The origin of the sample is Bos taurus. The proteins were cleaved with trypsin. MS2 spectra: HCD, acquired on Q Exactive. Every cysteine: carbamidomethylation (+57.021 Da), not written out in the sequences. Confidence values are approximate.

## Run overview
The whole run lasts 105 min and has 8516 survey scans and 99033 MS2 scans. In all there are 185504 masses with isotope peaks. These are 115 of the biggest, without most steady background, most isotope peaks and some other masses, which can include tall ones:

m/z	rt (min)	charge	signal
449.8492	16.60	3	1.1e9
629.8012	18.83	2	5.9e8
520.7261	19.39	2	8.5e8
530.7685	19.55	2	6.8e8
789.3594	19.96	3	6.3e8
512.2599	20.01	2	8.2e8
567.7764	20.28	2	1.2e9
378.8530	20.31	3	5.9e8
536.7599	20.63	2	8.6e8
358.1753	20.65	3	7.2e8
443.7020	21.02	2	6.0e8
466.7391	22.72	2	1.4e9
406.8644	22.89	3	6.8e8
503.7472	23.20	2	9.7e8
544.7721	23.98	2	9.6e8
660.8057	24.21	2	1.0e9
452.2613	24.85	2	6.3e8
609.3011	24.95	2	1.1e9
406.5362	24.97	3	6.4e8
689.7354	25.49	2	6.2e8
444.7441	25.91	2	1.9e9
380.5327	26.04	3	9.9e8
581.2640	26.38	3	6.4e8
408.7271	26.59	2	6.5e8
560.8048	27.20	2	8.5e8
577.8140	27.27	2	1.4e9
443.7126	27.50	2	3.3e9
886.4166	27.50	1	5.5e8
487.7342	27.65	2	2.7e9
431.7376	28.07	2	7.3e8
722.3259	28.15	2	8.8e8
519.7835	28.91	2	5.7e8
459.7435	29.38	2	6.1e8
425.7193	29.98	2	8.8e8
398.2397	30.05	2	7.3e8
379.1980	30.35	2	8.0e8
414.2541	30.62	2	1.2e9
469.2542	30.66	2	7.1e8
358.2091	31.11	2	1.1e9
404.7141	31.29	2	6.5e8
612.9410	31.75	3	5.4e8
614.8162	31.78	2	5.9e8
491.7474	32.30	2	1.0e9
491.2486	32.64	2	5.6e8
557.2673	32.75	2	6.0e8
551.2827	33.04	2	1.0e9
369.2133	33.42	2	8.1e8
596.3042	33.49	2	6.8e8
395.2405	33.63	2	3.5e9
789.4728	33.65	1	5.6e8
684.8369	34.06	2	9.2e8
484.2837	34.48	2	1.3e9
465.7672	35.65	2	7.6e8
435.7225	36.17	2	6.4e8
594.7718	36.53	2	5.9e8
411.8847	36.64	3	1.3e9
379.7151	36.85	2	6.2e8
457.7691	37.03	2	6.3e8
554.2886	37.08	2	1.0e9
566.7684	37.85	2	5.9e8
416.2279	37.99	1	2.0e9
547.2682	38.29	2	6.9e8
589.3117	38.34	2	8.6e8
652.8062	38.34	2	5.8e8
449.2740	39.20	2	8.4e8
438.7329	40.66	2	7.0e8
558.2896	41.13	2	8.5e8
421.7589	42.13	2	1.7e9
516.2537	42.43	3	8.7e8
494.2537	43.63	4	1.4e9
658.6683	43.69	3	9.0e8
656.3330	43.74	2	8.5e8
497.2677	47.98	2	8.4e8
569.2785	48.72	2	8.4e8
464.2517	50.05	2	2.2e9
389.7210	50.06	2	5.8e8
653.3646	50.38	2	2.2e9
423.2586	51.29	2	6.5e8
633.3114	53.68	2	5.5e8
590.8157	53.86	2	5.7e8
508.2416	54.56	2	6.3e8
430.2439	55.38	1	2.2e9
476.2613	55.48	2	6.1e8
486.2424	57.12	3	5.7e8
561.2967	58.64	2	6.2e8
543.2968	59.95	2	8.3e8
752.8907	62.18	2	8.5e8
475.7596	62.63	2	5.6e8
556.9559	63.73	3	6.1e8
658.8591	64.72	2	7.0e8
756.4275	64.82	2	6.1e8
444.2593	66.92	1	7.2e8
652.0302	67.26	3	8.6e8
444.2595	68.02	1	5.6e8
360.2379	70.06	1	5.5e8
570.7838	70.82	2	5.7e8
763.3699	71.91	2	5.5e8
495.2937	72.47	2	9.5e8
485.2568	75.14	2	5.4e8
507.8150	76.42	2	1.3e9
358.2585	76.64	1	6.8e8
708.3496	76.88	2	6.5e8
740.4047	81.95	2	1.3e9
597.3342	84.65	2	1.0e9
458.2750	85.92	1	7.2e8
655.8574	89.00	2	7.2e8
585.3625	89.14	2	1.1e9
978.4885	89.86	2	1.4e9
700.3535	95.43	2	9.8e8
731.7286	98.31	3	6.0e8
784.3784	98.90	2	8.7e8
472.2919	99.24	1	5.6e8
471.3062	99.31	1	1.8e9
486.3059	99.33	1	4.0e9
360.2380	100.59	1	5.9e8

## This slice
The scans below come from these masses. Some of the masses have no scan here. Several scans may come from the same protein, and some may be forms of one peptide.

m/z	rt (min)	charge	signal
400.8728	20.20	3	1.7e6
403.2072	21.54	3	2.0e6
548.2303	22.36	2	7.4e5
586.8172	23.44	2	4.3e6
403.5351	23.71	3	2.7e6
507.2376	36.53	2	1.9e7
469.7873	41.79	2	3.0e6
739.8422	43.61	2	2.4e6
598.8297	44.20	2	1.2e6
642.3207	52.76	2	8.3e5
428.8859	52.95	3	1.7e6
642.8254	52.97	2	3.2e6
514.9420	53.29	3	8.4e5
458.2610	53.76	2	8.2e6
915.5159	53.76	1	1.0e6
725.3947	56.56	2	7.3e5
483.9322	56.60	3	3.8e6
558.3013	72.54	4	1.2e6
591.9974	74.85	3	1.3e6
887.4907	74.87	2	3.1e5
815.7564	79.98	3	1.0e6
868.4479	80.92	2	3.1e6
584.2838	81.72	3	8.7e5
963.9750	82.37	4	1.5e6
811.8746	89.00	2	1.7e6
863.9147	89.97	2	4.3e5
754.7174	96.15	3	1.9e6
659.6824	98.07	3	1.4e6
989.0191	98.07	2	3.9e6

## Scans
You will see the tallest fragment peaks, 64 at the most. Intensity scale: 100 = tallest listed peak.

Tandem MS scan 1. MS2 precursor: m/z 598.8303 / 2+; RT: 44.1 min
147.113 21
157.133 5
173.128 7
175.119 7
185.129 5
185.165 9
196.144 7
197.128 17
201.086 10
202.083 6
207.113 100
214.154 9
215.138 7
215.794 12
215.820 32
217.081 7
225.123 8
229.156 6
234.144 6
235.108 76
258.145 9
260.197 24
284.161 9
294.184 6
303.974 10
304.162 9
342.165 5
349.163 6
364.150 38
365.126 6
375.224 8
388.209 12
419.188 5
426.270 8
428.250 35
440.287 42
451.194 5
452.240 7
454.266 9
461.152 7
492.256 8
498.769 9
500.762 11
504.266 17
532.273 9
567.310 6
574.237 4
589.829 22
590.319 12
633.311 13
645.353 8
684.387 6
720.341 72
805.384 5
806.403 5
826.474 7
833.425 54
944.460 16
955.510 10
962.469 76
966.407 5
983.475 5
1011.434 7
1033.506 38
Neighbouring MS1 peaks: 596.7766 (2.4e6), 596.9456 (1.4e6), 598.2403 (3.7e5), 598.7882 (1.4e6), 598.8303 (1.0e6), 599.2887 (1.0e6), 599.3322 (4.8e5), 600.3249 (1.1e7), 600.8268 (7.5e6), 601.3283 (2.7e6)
Peak assignments:
- y1, 147.113
- a2, 214.154
- b2-NH3, 225.123
- y2-NH3, 229.156
- y4, 440.287
- p-H2O 2+, 589.829
- p-NH3 2+, 590.319
- y8, 826.474
- y9, 955.510
- b10-NH3, 1033.506
Rank 1: QIESEGIPPVK
Reliability: toss-up, 50%
Likely interfering peptide: YAELSEEDLK, 2+, precursor 598.79. Ions: b2 235.108, y2 260.197, b3 364.150, y3 375.224, y4 504.266, y5 633.311, y6 720.341, y7 833.425, y8 962.469

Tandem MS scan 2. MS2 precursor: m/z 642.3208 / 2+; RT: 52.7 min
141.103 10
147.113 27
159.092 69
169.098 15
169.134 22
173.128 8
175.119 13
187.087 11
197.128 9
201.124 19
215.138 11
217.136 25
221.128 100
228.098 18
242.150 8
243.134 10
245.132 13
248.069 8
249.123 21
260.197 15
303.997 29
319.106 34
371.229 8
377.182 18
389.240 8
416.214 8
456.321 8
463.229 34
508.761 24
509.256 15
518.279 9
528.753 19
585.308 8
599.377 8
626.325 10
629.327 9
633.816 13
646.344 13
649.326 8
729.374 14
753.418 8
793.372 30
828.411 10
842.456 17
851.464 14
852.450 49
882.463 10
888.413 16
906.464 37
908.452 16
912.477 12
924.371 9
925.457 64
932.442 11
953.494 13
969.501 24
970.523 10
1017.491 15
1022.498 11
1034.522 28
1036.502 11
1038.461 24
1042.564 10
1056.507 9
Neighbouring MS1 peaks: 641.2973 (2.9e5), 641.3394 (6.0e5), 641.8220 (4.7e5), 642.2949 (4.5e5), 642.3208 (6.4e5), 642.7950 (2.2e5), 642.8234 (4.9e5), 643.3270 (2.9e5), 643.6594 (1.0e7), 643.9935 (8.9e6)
Peak assignments:
- y1, 147.113
- a2, 221.128
- b2, 249.123
- y2, 260.197
- y3-H2O, 371.229
- b3, 377.182
- y3, 389.240
- y8-H2O 2+, 508.761
- y8-NH3 2+, 509.256
- y4, 518.279
- y5, 646.344
- y6-CH4SO, 729.374
- y6, 793.372
- y7-CH4SO, 842.456
- y7, 906.464
- y8-CH4SO, 970.523
- y8-NH3, 1017.491
- y8, 1034.522
Rank 1: TFQIM(ox)QEELK via the M+1 peak
Reliability: near certain, 99%

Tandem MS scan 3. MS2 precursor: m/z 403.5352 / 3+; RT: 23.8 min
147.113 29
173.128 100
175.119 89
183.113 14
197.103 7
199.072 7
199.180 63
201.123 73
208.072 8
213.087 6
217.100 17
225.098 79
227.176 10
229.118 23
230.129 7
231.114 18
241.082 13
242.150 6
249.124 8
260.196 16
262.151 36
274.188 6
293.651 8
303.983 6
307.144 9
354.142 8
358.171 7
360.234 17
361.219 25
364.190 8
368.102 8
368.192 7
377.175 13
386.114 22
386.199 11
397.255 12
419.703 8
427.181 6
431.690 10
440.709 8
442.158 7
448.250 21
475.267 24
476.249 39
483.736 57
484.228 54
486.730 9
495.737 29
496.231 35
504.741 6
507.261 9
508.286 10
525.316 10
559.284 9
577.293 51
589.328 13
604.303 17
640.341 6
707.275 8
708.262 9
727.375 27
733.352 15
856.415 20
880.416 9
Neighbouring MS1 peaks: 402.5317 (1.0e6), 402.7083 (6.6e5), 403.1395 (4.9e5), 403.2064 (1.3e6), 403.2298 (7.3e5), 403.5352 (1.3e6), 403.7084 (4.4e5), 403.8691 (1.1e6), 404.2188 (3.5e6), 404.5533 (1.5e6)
Peak assignments:
- y1, 147.113
- a2, 173.128
- b2-H2O, 183.113
- b2, 201.123
- y5-H2O 2+, 293.651
- y6-H2O 2+, 358.171
- y3, 360.234
- y7 2+, 440.709
- y4, 475.267
- b4, 476.249
- y8-H2O 2+, 495.737
- y8-NH3 2+, 496.231
- y8 2+, 504.741
- y5, 604.303
- y6, 733.352
- y7, 880.416
Rank 1: TVQFEEN(deam)GRK
Reliability: very likely, 95%

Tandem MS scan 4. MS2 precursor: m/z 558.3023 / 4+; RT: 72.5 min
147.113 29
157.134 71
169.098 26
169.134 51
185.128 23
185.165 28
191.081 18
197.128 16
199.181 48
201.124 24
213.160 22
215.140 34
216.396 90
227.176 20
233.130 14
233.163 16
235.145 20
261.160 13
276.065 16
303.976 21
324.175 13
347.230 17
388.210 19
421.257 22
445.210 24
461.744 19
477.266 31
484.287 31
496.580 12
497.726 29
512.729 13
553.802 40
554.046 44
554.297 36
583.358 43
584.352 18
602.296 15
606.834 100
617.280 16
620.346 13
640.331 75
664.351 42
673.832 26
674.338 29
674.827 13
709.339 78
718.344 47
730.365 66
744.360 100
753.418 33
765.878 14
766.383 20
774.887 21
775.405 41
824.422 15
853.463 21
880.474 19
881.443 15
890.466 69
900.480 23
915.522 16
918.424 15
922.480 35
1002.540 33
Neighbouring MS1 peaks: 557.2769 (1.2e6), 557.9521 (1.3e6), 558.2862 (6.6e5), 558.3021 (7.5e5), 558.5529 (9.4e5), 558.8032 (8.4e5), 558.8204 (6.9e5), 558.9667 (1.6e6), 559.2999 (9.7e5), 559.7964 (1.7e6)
Peak assignments:
- y1, 147.113
- a2, 215.140
- y3, 347.230
- y4, 484.287
- p-H2O 4+, 553.802
- p-NH3 4+, 554.046
- p-NH3 4+ isotope, 554.297
- y5, 583.358
- b10-H2O 2+, 602.296
- y16 3+, 620.346
- b12-H2O 2+, 709.339
- b12 2+, 718.344
- b13-H2O 2+, 765.878
- b13-H2O 2+ isotope, 766.383
- b13 2+, 774.887
- b14 2+, 824.422
Rank 1: ELEHALERNEVDLVVHSLK
Reliability: very likely, 90%
Likely interfering peptide: LHGLPEQFLYGTATK, 3+, precursor 558.97. Ions: b4 421.257, y5 477.266, y6 640.331, y7 753.418, y8 900.480, b8 922.480

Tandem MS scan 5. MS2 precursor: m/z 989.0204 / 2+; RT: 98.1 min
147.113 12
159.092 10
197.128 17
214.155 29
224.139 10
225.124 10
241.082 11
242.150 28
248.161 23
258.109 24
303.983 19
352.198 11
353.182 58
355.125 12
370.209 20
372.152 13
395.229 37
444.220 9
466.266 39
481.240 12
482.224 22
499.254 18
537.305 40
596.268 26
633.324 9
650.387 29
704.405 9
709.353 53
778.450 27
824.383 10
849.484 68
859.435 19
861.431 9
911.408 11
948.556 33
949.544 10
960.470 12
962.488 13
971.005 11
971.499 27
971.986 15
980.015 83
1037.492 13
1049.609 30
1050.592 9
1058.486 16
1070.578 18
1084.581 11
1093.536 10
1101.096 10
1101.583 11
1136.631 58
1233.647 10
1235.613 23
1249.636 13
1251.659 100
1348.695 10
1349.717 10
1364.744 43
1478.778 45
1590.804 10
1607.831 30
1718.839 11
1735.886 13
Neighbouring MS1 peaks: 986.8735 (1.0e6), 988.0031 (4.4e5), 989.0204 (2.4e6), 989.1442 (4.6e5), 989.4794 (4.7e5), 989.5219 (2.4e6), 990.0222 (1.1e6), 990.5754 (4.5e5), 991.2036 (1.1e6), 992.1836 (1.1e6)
Peak assignments:
- y1, 147.113
- a2, 214.155
- b2-H2O, 224.139
- b2-NH3, 225.124
- b2, 242.150
- y2, 248.161
- internal QE, 258.109
- b3-H2O, 352.198
- b3-NH3, 353.182
- b3, 370.209
- internal QEN, 372.152
- y3, 395.229
- y4, 466.266
- b4-H2O, 481.240
- b4-NH3, 482.224
- b4, 499.254
- y5, 537.305
- b5-NH3, 596.268
- y6, 650.387
- b6-NH3, 709.353
- y7, 778.450
- b7-NH3, 824.383
- y8, 849.484
- y16-H2O 2+, 859.435
- b8-NH3, 911.408
- y9, 948.556
- p-H2O 2+, 980.015
- y10, 1049.609
- y11, 1136.631
- y12-H2O, 1233.647
- y12, 1251.659
- y13, 1364.744
- y14, 1478.778
- y15-NH3, 1590.804
- y15, 1607.831
- y16, 1735.886
Rank 1: QLQENLDSTVAQLAAFTK
Reliability: near certain, 99%

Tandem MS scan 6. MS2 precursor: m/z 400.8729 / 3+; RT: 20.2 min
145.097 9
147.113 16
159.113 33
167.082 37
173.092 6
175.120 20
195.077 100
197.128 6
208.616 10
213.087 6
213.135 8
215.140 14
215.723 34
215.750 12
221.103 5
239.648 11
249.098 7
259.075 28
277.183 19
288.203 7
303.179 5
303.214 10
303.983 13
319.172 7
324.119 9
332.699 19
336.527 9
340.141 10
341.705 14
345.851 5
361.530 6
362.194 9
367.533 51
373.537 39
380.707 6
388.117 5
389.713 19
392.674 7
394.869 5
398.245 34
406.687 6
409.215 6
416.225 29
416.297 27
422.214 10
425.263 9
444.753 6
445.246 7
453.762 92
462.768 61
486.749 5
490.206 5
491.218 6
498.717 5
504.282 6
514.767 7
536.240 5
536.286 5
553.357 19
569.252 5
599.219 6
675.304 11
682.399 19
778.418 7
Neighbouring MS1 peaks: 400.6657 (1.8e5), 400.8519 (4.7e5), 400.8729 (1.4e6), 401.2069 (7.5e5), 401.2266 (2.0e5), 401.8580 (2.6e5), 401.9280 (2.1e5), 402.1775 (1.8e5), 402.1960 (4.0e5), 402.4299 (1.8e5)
Peak assignments:
- y1, 147.113
- b2-CH4SO, 213.087
- b2-H2O, 259.075
- y4 2+, 277.183
- y2, 303.214
- y5-H2O 2+, 332.699
- y5 2+, 341.705
- b3-H2O, 388.117
- p-H2O 3+, 394.869
- y6 2+, 398.245
- y3, 416.297
- y7-H2O 2+, 453.762
- y7 2+, 462.768
- y8-CH4SO 2+, 504.282
- y8 2+, 536.286
- y4, 553.357
- y5, 682.399
Rank 1: EM(ox)ELEHIRK
Reliability: near certain, 99%

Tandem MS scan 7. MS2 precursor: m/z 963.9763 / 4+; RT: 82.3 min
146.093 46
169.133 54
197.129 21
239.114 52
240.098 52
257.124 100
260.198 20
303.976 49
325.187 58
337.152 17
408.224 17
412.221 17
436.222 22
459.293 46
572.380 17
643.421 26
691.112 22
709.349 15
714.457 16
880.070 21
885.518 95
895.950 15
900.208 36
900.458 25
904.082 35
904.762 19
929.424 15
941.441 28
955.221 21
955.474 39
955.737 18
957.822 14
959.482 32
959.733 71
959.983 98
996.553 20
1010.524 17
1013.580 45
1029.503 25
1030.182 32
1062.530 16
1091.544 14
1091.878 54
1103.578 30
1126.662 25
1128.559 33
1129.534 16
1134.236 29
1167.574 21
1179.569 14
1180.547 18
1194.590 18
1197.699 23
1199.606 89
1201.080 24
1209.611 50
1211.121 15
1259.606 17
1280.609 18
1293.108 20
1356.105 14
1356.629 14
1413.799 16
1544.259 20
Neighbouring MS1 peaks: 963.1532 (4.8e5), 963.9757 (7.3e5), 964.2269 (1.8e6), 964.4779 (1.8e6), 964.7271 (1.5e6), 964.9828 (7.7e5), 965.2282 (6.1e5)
Peak assignments:
- internal PV-CO, 169.133
- internal PV, 197.129
- b2-H2O, 239.114
- b2-NH3, 240.098
- b2, 257.124
- y2, 260.198
- internal QPV, 325.187
- b3-NH3, 337.152
- internal PVQS, 412.221
- b4-NH3, 436.222
- y4, 459.293
- y5, 572.380
- y6, 643.421
- b13-H2O 2+, 709.349
- y7, 714.457
- y9, 885.518
- p-H2O 4+, 959.482
- p-NH3 4+, 959.733
- p-NH3 4+ isotope, 959.983
- y10-NH3, 996.553
- y20 2+, 1010.524
- y10, 1013.580
- y29 3+, 1029.503
- y30 3+, 1062.530
- y31 3+, 1091.544
- y31 3+ isotope, 1091.878
- y21 2+, 1103.578
- y11, 1126.662
- y32 3+, 1134.236
- y12, 1197.699
- y34 3+, 1199.606
- y23-NH3 2+, 1201.080
- y23 2+, 1209.611
- b12-H2O, 1280.609
- y14, 1413.799
Rank 1: QQPVQSVSESDLHPDWPSHLGDTDALQGNAAIAQIK
Reliability: very likely, 90%

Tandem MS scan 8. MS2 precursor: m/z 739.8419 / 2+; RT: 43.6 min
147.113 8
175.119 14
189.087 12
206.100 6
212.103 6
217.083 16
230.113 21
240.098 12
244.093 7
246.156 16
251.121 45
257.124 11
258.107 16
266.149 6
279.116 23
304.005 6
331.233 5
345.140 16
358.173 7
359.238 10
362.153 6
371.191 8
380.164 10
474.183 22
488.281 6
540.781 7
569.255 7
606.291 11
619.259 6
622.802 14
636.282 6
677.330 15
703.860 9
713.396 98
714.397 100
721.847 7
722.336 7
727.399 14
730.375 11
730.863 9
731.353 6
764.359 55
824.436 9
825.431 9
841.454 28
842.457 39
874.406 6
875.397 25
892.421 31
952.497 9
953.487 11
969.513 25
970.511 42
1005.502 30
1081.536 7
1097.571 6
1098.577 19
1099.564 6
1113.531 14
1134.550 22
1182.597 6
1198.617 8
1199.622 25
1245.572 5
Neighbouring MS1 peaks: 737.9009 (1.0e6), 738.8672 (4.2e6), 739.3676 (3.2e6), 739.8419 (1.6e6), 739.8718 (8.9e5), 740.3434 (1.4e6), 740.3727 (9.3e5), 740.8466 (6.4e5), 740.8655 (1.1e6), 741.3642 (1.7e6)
Peak assignments:
- y1, 147.113
- a2, 189.087
- b2, 217.083
- y3, 331.233
- b3, 345.140
- internal QEL, 371.191
- b4, 474.183
- b5-H2O, 569.255
- y5, 606.291
- y11-H2O 2+, 622.802
- y6, 677.330
- y7, 764.359
- y8-H2O, 874.406
- y8-NH3, 875.397
- y8, 892.421
- y9, 1005.502
- y10, 1134.550
- y11-NH3, 1245.572
Rank 1: SEQELQSACDALK
Reliability: near certain, 99%
Likely interfering peptide: MFTQQQPQELAR, 2+, precursor 738.87. Ions: y1 175.119, y2 246.156, b2 279.116, y3 359.238, b3 380.164, y4 488.281, b5 636.282, y6 713.396, y7 841.454, y8 969.513, y9 1097.571, y10 1198.617

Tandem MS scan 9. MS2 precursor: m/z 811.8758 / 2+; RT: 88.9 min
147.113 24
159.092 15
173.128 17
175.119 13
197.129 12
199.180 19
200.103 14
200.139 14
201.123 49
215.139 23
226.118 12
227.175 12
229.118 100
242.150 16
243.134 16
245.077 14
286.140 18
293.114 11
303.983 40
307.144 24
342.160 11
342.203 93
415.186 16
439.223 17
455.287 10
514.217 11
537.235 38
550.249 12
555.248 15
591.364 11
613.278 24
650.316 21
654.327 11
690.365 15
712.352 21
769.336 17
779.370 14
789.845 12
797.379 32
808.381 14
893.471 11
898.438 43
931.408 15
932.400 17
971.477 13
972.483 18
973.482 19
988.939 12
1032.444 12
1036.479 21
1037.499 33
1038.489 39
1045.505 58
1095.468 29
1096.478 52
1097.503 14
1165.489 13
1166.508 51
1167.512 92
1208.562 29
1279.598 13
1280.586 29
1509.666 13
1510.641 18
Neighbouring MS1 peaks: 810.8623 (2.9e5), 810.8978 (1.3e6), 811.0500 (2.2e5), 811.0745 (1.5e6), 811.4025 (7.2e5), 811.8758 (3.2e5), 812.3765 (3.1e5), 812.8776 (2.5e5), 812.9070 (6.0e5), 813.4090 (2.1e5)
Peak assignments:
- y1, 147.113
- b3, 286.140
- y2, 307.144
- b4, 415.186
- y4, 537.235
- y5, 650.316
- y6-H2O, 779.370
- y6, 797.379
- y7, 898.438
- y8, 1045.505
- y9, 1208.562
- y12, 1509.666
Rank 1: IGDEYFTFITECK
Reliability: near certain, 98%
Likely interfering peptide: DLLIAYYDVDYEK, 2+, precursor 810.40. Ions: b2 229.118, b3 342.203, y3 439.223, b4 455.287, y7 931.408

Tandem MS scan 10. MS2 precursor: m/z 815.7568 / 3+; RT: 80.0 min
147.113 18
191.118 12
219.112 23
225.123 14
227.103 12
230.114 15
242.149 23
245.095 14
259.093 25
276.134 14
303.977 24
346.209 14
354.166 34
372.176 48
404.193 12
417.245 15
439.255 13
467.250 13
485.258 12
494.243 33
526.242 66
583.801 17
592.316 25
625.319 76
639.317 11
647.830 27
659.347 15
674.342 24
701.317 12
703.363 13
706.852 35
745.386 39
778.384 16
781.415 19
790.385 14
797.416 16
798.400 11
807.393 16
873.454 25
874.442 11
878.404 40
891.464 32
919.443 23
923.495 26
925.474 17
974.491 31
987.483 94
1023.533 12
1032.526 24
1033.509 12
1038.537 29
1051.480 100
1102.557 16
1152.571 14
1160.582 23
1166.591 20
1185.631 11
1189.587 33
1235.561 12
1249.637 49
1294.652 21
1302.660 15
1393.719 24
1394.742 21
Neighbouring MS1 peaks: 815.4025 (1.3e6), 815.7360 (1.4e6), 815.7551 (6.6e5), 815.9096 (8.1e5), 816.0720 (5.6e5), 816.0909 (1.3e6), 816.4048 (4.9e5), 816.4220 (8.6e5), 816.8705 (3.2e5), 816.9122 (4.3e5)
Peak assignments:
- y1, 147.113
- b2, 259.093
- y3, 346.209
- b3-H2O, 354.166
- b3, 372.176
- y4, 417.245
- b4-H2O, 467.250
- b4, 485.258
- y6, 674.342
- y13-H2O 2+, 706.852
- y7, 745.386
- y8, 873.454
- y9, 974.491
- y10, 1102.557
- y11, 1189.587
- y12, 1302.660
Rank 1: EELISTLQTQLSQTQAEQAAQK
Reliability: near certain, 99%

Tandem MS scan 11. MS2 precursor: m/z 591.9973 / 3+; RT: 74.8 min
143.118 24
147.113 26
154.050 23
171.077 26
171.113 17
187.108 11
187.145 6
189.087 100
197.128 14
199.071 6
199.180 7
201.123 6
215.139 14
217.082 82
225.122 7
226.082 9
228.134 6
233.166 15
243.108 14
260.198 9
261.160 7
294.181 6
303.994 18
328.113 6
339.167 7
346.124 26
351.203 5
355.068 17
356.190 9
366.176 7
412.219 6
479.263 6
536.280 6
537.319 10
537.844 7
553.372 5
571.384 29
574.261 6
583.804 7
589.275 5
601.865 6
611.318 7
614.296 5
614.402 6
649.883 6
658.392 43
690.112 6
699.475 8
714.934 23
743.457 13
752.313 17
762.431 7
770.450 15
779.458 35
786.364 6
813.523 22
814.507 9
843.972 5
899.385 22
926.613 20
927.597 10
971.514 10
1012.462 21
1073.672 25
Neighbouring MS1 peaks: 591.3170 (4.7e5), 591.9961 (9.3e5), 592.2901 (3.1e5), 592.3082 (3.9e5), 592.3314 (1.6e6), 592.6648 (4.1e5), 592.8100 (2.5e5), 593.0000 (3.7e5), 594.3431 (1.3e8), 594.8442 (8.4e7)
Peak assignments:
- y1, 147.113
- y3 2+, 187.145
- a2, 189.087
- internal TL-H2O, 197.128
- b2-H2O, 199.071
- internal TL, 215.139
- b2, 217.082
- internal IN, 228.134
- internal FL-CO, 233.166
- internal NQ, 243.108
- y2, 260.198
- internal FL, 261.160
- b3-H2O, 328.113
- b3, 346.124
- y5-H2O, 553.372
- y5, 571.384
- y11-NH3 2+, 649.883
- y11 2+, 658.392
- y6, 699.475
- y12 2+, 714.934
- y13-H2O 2+, 770.450
- y13 2+, 779.458
- y7, 813.523
- y14 2+, 843.972
- y8, 926.613
- y9, 1073.672
Rank 1: SEEINQFLNKPTLLK
Reliability: near certain, 99%

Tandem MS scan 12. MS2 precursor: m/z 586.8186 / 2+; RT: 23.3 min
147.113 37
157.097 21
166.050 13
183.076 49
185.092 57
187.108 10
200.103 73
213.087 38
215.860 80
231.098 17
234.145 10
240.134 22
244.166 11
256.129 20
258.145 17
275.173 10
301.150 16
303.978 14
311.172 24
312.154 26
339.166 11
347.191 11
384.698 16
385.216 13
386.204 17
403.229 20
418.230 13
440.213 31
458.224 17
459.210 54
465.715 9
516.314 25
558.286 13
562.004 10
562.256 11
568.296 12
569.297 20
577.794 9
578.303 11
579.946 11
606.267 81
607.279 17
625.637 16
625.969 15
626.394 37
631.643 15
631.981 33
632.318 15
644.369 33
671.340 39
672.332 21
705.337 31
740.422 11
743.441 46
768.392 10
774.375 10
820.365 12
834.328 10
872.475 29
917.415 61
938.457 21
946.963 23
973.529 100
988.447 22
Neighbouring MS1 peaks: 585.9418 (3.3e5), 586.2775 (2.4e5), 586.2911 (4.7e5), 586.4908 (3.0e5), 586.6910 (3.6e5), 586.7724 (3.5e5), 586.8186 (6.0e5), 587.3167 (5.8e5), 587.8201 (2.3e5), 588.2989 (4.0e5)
Peak assignments:
- y1, 147.113
- b2-NH3, 183.076
- b2, 200.103
- y2-NH3, 258.145
- y2, 275.173
- b3, 301.150
- y3-H2O, 385.216
- y3-NH3, 386.204
- y3, 403.229
- internal QTEV, 458.224
- y4, 516.314
- p-NH3 2+, 578.303
- y5, 644.369
- y6, 743.441
- y7, 872.475
- y8, 973.529
Rank 1: AQTEVQIQQK
Reliability: near certain, 99%

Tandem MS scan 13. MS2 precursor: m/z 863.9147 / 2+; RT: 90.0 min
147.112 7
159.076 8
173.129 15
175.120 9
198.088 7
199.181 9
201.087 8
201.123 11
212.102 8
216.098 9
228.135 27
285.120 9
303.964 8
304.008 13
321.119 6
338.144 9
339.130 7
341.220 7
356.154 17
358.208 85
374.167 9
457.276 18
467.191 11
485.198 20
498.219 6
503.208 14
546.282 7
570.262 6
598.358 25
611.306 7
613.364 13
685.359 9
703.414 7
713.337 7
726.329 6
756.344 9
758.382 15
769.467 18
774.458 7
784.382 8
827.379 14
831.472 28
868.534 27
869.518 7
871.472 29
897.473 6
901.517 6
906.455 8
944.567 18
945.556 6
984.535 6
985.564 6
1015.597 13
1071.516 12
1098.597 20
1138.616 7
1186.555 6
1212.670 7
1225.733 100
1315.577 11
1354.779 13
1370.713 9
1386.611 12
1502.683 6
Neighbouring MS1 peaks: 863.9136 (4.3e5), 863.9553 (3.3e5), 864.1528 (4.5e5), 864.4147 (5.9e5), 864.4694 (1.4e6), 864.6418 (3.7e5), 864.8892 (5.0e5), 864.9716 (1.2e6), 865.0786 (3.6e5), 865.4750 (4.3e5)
Peak assignments:
- y1, 175.120
- b2, 228.135
- b3, 341.220
- y4, 570.262
- y5, 756.344
- y6, 827.379
- y8, 1071.516
- y10, 1315.577
- y11, 1386.611
Rank 1: INLAEDMLAWEHER
Reliability: very likely, 90%

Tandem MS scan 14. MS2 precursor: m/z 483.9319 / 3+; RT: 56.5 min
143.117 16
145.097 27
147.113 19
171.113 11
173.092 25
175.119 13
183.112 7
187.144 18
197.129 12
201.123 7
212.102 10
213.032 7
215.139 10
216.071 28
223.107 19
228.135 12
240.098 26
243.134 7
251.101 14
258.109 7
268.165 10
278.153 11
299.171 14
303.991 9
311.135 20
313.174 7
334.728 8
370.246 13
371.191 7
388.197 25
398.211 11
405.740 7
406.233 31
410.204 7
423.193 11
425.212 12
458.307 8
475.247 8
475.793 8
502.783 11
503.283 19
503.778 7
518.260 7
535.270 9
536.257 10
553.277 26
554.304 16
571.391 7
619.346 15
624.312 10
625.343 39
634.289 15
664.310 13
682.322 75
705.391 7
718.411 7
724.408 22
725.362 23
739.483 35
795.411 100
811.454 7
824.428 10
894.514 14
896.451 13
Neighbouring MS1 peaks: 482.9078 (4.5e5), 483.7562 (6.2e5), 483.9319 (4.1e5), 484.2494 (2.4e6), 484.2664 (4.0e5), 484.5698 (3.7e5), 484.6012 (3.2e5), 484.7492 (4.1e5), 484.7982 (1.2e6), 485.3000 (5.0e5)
Peak assignments:
- y1, 175.119
- b2-H2O, 240.098
- b2, 258.109
- b3-H2O, 311.135
- y5 2+, 313.174
- b4-H2O, 410.204
- y9-H2O 2+, 502.783
- y4, 554.304
- y5, 625.343
- y6, 724.408
- y8, 894.514
Rank 1: EQAVQVAVAELHR
Reliability: near certain, 99%

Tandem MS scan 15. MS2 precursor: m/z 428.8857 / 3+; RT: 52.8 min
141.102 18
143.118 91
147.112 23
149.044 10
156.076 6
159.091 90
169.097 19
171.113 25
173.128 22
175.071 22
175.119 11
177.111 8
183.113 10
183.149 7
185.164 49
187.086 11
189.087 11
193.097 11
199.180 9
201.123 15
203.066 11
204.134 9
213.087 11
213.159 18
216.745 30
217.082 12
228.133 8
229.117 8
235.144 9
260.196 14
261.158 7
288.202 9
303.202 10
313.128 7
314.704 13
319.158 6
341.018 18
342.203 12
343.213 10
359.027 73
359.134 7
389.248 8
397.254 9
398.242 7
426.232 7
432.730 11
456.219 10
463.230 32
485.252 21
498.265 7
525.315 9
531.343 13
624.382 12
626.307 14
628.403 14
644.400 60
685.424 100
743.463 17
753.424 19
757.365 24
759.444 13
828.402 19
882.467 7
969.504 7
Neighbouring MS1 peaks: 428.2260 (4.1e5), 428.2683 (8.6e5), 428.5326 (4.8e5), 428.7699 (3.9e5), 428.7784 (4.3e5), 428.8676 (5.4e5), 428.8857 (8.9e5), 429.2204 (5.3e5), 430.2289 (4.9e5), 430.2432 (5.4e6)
Peak assignments:
- y1, 147.112
- a2, 175.071
- b2, 203.066
- y2, 260.196
- y3, 397.254
- y7-H2O 2+, 432.730
- y8 2+, 485.252
- y4, 525.315
- y5, 624.382
- y6, 753.424
- y7, 882.467
- y8, 969.504
Rank 1: DSLSEEVQHLK
Reliability: very likely, 90%
Likely interfering peptide: IVEVLVGK, 2+, precursor 428.78. Ions: y2 204.134, b2 213.159, y3 303.202, b3 342.203, y6 644.400, y7 743.463

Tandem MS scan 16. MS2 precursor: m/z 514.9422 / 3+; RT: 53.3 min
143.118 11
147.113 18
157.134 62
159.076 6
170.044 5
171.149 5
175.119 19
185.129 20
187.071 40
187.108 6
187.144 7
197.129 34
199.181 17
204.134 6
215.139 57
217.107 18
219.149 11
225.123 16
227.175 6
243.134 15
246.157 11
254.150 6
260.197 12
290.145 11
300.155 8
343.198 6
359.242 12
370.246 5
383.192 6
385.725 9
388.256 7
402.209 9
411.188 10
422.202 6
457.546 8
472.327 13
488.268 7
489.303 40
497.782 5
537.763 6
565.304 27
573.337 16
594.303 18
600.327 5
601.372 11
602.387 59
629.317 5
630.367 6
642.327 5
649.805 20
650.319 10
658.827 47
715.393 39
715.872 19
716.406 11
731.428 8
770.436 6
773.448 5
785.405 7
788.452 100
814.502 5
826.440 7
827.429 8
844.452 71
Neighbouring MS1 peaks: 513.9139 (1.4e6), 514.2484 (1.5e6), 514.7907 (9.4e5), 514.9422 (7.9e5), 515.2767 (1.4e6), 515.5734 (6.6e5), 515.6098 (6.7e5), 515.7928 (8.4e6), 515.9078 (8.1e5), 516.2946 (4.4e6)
Peak assignments:
- y1, 175.119
- a2, 199.181
- b2, 227.175
- y8 2+, 537.763
- y9 2+, 594.303
- y10-NH3 2+, 650.319
- y10 2+, 658.827
Rank 1: ILELEEENERLR
Reliability: very likely, 90%
Likely interfering peptide: EIGELTQLK, 2+, precursor 515.79. Ions: y1 147.113, b2 243.134, y2 260.197, b3 300.155, y3 388.256, y4 489.303, y5 602.387, y6 731.428, y7 788.452

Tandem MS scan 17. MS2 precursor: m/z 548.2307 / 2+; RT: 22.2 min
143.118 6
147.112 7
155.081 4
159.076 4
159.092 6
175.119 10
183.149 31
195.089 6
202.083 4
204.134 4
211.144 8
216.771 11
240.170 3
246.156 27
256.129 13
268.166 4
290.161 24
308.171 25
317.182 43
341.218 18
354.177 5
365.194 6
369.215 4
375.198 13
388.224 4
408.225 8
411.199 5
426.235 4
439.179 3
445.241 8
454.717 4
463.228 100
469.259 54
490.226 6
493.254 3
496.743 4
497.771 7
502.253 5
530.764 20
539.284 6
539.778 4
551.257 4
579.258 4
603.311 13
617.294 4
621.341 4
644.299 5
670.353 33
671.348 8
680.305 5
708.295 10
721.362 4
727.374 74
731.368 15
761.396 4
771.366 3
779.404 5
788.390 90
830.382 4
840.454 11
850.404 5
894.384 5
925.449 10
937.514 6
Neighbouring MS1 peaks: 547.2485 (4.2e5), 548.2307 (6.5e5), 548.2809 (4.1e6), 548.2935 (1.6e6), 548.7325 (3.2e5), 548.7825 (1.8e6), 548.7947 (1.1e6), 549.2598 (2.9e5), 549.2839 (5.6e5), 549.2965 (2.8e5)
Peak assignments:
- imm W, 159.092
- y1, 175.119
- b2, 202.083
- y6-NH3 2+, 439.179
- y4, 579.258
- y5-CH4SO, 644.299
- y5, 708.295
- y6-CH4SO, 830.382
- y6, 894.384
Rank 1: NSWEM(ox)QER
Reliability: very likely, 90%

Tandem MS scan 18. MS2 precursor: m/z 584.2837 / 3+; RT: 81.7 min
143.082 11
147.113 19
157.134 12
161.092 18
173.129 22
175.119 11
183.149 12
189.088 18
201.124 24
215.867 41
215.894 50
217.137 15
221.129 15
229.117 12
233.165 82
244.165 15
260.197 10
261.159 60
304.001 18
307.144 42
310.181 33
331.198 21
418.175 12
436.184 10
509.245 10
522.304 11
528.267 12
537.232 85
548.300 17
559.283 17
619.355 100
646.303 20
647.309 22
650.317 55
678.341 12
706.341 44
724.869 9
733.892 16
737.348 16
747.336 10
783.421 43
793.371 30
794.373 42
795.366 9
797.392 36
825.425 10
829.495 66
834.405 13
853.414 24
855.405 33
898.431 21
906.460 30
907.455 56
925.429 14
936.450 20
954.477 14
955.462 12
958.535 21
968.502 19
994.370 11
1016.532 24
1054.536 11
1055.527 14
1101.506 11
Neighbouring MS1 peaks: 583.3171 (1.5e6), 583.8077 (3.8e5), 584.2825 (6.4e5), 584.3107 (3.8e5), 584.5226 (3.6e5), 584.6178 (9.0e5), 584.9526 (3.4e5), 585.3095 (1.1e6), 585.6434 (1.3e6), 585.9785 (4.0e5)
Compared with scan 9, the neutral mass is about 128.09 Da heavier. Shared peaks include that scan's y1, y2, y4, y5, y6 and y7.
Peak assignments:
- y1, 147.113
- y2, 307.144
- y3-H2O, 418.175
- y3, 436.184
- y4, 537.232
- y5, 650.317
- a6, 678.341
- b6, 706.341
- y6, 797.392
- b7, 853.414
- y7, 898.431
- b8-H2O, 936.450
Rank 1: KIGDEYFTFITECK
Reliability: near certain, 99%

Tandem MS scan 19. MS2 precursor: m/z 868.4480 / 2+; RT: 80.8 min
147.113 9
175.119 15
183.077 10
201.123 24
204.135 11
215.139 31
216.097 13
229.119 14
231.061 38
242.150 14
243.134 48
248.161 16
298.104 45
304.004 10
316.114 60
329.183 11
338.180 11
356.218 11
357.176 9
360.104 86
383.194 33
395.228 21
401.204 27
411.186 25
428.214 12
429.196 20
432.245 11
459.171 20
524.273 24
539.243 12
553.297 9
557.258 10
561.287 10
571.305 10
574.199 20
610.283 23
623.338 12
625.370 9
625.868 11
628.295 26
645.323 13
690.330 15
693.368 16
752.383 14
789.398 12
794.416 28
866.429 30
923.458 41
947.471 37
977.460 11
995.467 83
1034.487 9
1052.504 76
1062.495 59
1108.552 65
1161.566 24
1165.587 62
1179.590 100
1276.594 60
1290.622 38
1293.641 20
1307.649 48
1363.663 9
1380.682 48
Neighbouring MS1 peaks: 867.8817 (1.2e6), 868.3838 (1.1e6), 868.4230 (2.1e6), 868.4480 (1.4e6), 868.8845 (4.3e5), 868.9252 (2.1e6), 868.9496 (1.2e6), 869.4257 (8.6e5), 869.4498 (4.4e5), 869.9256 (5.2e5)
Peak assignments:
- y1, 175.119
- a2, 215.139
- b2, 243.134
- internal LSQ, 329.183
- y2, 338.180
- b3, 356.218
- b5-H2O, 553.297
- b5, 571.305
- y5, 693.368
- y6, 794.416
- y7, 923.458
- y8-H2O, 1034.487
- y8, 1052.504
- y9, 1165.587
- y10, 1293.641
- y11, 1380.682
Rank 1: ELLSQLEETQNLYR
Reliability: near certain, 99%

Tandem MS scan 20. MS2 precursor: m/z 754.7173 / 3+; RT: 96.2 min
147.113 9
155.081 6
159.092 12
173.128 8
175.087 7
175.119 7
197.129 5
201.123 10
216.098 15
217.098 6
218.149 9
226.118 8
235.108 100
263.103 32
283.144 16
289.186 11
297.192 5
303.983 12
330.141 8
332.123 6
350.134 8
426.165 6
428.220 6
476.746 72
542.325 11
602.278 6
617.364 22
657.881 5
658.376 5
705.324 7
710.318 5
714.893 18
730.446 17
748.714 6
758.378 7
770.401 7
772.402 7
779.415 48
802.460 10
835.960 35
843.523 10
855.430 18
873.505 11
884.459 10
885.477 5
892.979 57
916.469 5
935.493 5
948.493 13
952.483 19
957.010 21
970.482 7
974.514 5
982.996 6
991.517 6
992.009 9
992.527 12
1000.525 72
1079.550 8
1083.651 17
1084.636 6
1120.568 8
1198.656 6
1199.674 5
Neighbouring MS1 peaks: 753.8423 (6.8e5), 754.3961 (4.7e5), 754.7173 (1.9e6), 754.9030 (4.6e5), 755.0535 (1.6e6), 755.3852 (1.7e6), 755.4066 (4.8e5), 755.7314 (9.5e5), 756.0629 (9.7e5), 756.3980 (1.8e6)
Peak assignments:
- y1, 147.113
- y2-NH3, 201.123
- internal SQ, 216.098
- y2, 218.149
- a2, 235.108
- b2, 263.103
- y3, 289.186
- internal SQN, 330.141
- b3-H2O, 332.123
- b3, 350.134
- y6, 617.364
- y12 2+, 657.881
- b6, 705.324
- b12 2+, 710.318
- y13 2+, 714.893
- y7, 730.446
- p-H2O 3+, 748.714
- y14-H2O 2+, 770.401
- y14 2+, 779.415
- y15 2+, 835.960
- y8, 843.523
- y16-NH3 2+, 884.459
- y16 2+, 892.979
- y17-NH3 2+, 948.493
- y17 2+, 957.010
- y18-H2O 2+, 991.517
- y18-NH3 2+, 992.009
- y18 2+, 1000.525
Rank 1: DFSQNLENERDALLSQIAAK
Reliability: near certain, 99%

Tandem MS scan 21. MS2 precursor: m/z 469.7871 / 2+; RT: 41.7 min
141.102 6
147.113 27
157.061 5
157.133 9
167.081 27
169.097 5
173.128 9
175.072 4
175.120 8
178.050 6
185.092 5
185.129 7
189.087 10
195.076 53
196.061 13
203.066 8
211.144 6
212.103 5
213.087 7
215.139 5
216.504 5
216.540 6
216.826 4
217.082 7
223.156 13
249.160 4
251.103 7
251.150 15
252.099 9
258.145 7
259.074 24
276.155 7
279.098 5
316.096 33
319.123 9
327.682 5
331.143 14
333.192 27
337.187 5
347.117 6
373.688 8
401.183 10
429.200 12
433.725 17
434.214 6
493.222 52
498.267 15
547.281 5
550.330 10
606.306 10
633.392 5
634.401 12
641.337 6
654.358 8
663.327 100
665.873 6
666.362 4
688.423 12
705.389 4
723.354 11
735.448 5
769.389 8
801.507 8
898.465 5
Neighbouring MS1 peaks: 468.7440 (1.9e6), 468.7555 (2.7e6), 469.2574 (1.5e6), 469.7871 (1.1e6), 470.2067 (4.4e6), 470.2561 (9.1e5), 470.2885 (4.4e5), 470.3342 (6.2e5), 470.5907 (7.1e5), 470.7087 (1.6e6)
Peak assignments:
- y1, 147.113
- a2, 223.156
- b2, 251.150
- y2-H2O, 258.145
- y2, 276.155
- b5, 550.330
- y6, 688.423
- y7, 801.507
Rank 1: HLSVILEK
Reliability: very likely, 90%

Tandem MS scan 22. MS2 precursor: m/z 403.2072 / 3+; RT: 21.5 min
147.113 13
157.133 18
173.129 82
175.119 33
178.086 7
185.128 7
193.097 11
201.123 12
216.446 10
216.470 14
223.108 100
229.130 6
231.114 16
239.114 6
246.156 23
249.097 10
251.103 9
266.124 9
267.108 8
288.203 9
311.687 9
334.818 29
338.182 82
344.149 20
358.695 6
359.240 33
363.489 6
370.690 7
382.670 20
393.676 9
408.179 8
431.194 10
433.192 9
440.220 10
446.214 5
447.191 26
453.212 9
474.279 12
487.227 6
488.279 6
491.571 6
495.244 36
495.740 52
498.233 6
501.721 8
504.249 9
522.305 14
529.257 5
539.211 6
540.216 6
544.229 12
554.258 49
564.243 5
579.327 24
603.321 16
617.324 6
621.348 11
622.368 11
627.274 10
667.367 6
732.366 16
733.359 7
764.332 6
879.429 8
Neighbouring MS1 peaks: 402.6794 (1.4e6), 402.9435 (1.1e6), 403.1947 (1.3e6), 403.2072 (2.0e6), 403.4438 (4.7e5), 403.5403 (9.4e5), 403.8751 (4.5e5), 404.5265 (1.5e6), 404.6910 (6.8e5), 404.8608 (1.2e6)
Relative to scan 3, the neutral mass is about 0.98 Da lighter. Shared peaks include that scan's b2 and y1. Moved by the same mass, divided by the ion's charge: scan 3's y4 to 474.279, y5 to 603.321, y6 to 732.366, y7 to 879.429, y7 2+ to 440.220.
Peak assignments:
- y1, 147.113
- a2, 173.129
- b2, 201.123
- y4-NH3 2+, 229.130
- y7 2+, 440.220
- y4, 474.279
- y8-H2O 2+, 495.244
- y8-NH3 2+, 495.740
- y8 2+, 504.249
- y5, 603.321
- y6, 732.366
- y7, 879.429
Rank 1: TVQFEENGRK
Reliability: near certain, 99%
Likely interfering peptide: HEERPDEHGYIAR, 4+, precursor 402.94. Ions: y1 175.119, y2 246.156, b2 267.108, y3 359.240, y4 522.305, y5 579.327, b6 764.332

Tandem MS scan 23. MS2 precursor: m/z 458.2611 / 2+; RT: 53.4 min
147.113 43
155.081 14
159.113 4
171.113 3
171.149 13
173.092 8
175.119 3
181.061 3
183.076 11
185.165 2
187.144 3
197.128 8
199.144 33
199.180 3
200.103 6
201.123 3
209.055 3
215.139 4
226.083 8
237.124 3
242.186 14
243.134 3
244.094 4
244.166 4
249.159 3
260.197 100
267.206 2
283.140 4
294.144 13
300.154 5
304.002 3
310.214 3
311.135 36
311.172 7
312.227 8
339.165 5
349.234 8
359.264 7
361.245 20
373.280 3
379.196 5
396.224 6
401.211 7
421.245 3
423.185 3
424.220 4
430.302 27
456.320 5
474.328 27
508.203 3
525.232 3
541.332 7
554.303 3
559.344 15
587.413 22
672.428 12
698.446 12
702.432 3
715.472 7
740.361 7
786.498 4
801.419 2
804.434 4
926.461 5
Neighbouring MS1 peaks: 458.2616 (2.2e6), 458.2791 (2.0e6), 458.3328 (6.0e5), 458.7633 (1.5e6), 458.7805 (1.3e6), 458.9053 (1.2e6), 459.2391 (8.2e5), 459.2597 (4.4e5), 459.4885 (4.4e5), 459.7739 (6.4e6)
Peak assignments:
- y1, 147.113
- b2-H2O, 226.083
- y2-H2O, 242.186
- b2, 244.094
- y2, 260.197
- internal LEG, 300.154
- b3-H2O, 339.165
- y3, 373.280
- y4, 430.302
- b5-H2O, 525.232
- y5-H2O, 541.332
- y5, 559.344
- y6, 672.428
Rank 1: ENLEGIIK
Reliability: near certain, 99%

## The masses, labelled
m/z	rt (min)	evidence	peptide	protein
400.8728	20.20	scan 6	EM(ox)ELEHIRK	GOLGB1
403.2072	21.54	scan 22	TVQFEENGRK	CCT3
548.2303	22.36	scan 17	NSWEM(ox)QER	GOLGB1
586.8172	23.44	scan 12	AQTEVQIQQK	GOLGB1
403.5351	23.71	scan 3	TVQFEEN(deam)GRK	CCT3
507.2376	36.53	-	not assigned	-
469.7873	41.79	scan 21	HLSVILEK	GOLGB1
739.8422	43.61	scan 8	SEQELQSACDALK	GOLGB1
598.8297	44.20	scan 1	QIESEGIPPVK (uncertain)	GOLGB1, if the peptide is right
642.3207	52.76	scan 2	TFQIM(ox)QEELK via the M+1 peak	GOLGB1
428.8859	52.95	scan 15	DSLSEEVQHLK	GOLGB1
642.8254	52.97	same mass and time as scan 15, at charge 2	DSLSEEVQHLK	GOLGB1
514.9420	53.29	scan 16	ILELEEENERLR	GOLGB1
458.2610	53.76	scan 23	ENLEGIIK	GOLGB1
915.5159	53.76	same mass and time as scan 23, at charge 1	ENLEGIIK	GOLGB1
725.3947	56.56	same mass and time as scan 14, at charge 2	EQAVQVAVAELHR	GOLGB1
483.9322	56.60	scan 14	EQAVQVAVAELHR	GOLGB1
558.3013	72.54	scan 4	ELEHALERNEVDLVVHSLK	HMBS
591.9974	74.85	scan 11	SEEINQFLNKPTLLK	GOLGB1
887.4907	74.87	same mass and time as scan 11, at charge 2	SEEINQFLNKPTLLK	GOLGB1
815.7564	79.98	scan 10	EELISTLQTQLSQTQAEQAAQK	GOLGB1
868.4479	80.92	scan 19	ELLSQLEETQNLYR	GOLGB1
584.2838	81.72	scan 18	KIGDEYFTFITECK	CCT3
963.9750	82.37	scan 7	QQPVQSVSESDLHPDWPSHLGDTDALQGNAAIAQIK	GOLGB1
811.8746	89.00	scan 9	IGDEYFTFITECK	CCT3
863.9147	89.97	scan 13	INLAEDMLAWEHER	NCLN
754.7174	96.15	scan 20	DFSQNLENERDALLSQIAAK	GOLGB1
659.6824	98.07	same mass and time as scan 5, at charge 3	QLQENLDSTVAQLAAFTK	GOLGB1
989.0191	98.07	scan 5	QLQENLDSTVAQLAAFTK	GOLGB1

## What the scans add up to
- Scans 2, 5, 6, 7, 8, 10, 11, 12, 14, 15, 16, 17, 19, 20, 21 and 23: 16 peptides of Golgin B1 (GOLGB1, A0AAA9T5L8). These scans cover residues 198-219, 353-365, 397-411, 1039-1047, 1242-1277, 1658-1669, 1719-1729, 1830-1849, 2144-2161, 2237-2246, 2257-2270, 2305-2312, 2361-2373, 2456-2463, 2899-2908 and 2926-2933 of its 3232 residues. Scan 1 may belong here too.
- Scans 3, 9, 18 and 22: 3 peptides of T-complex protein 1 subunit gamma (CCT3, Q3T0K2). These scans cover residues 182-191 and 354-367 of its 545 residues.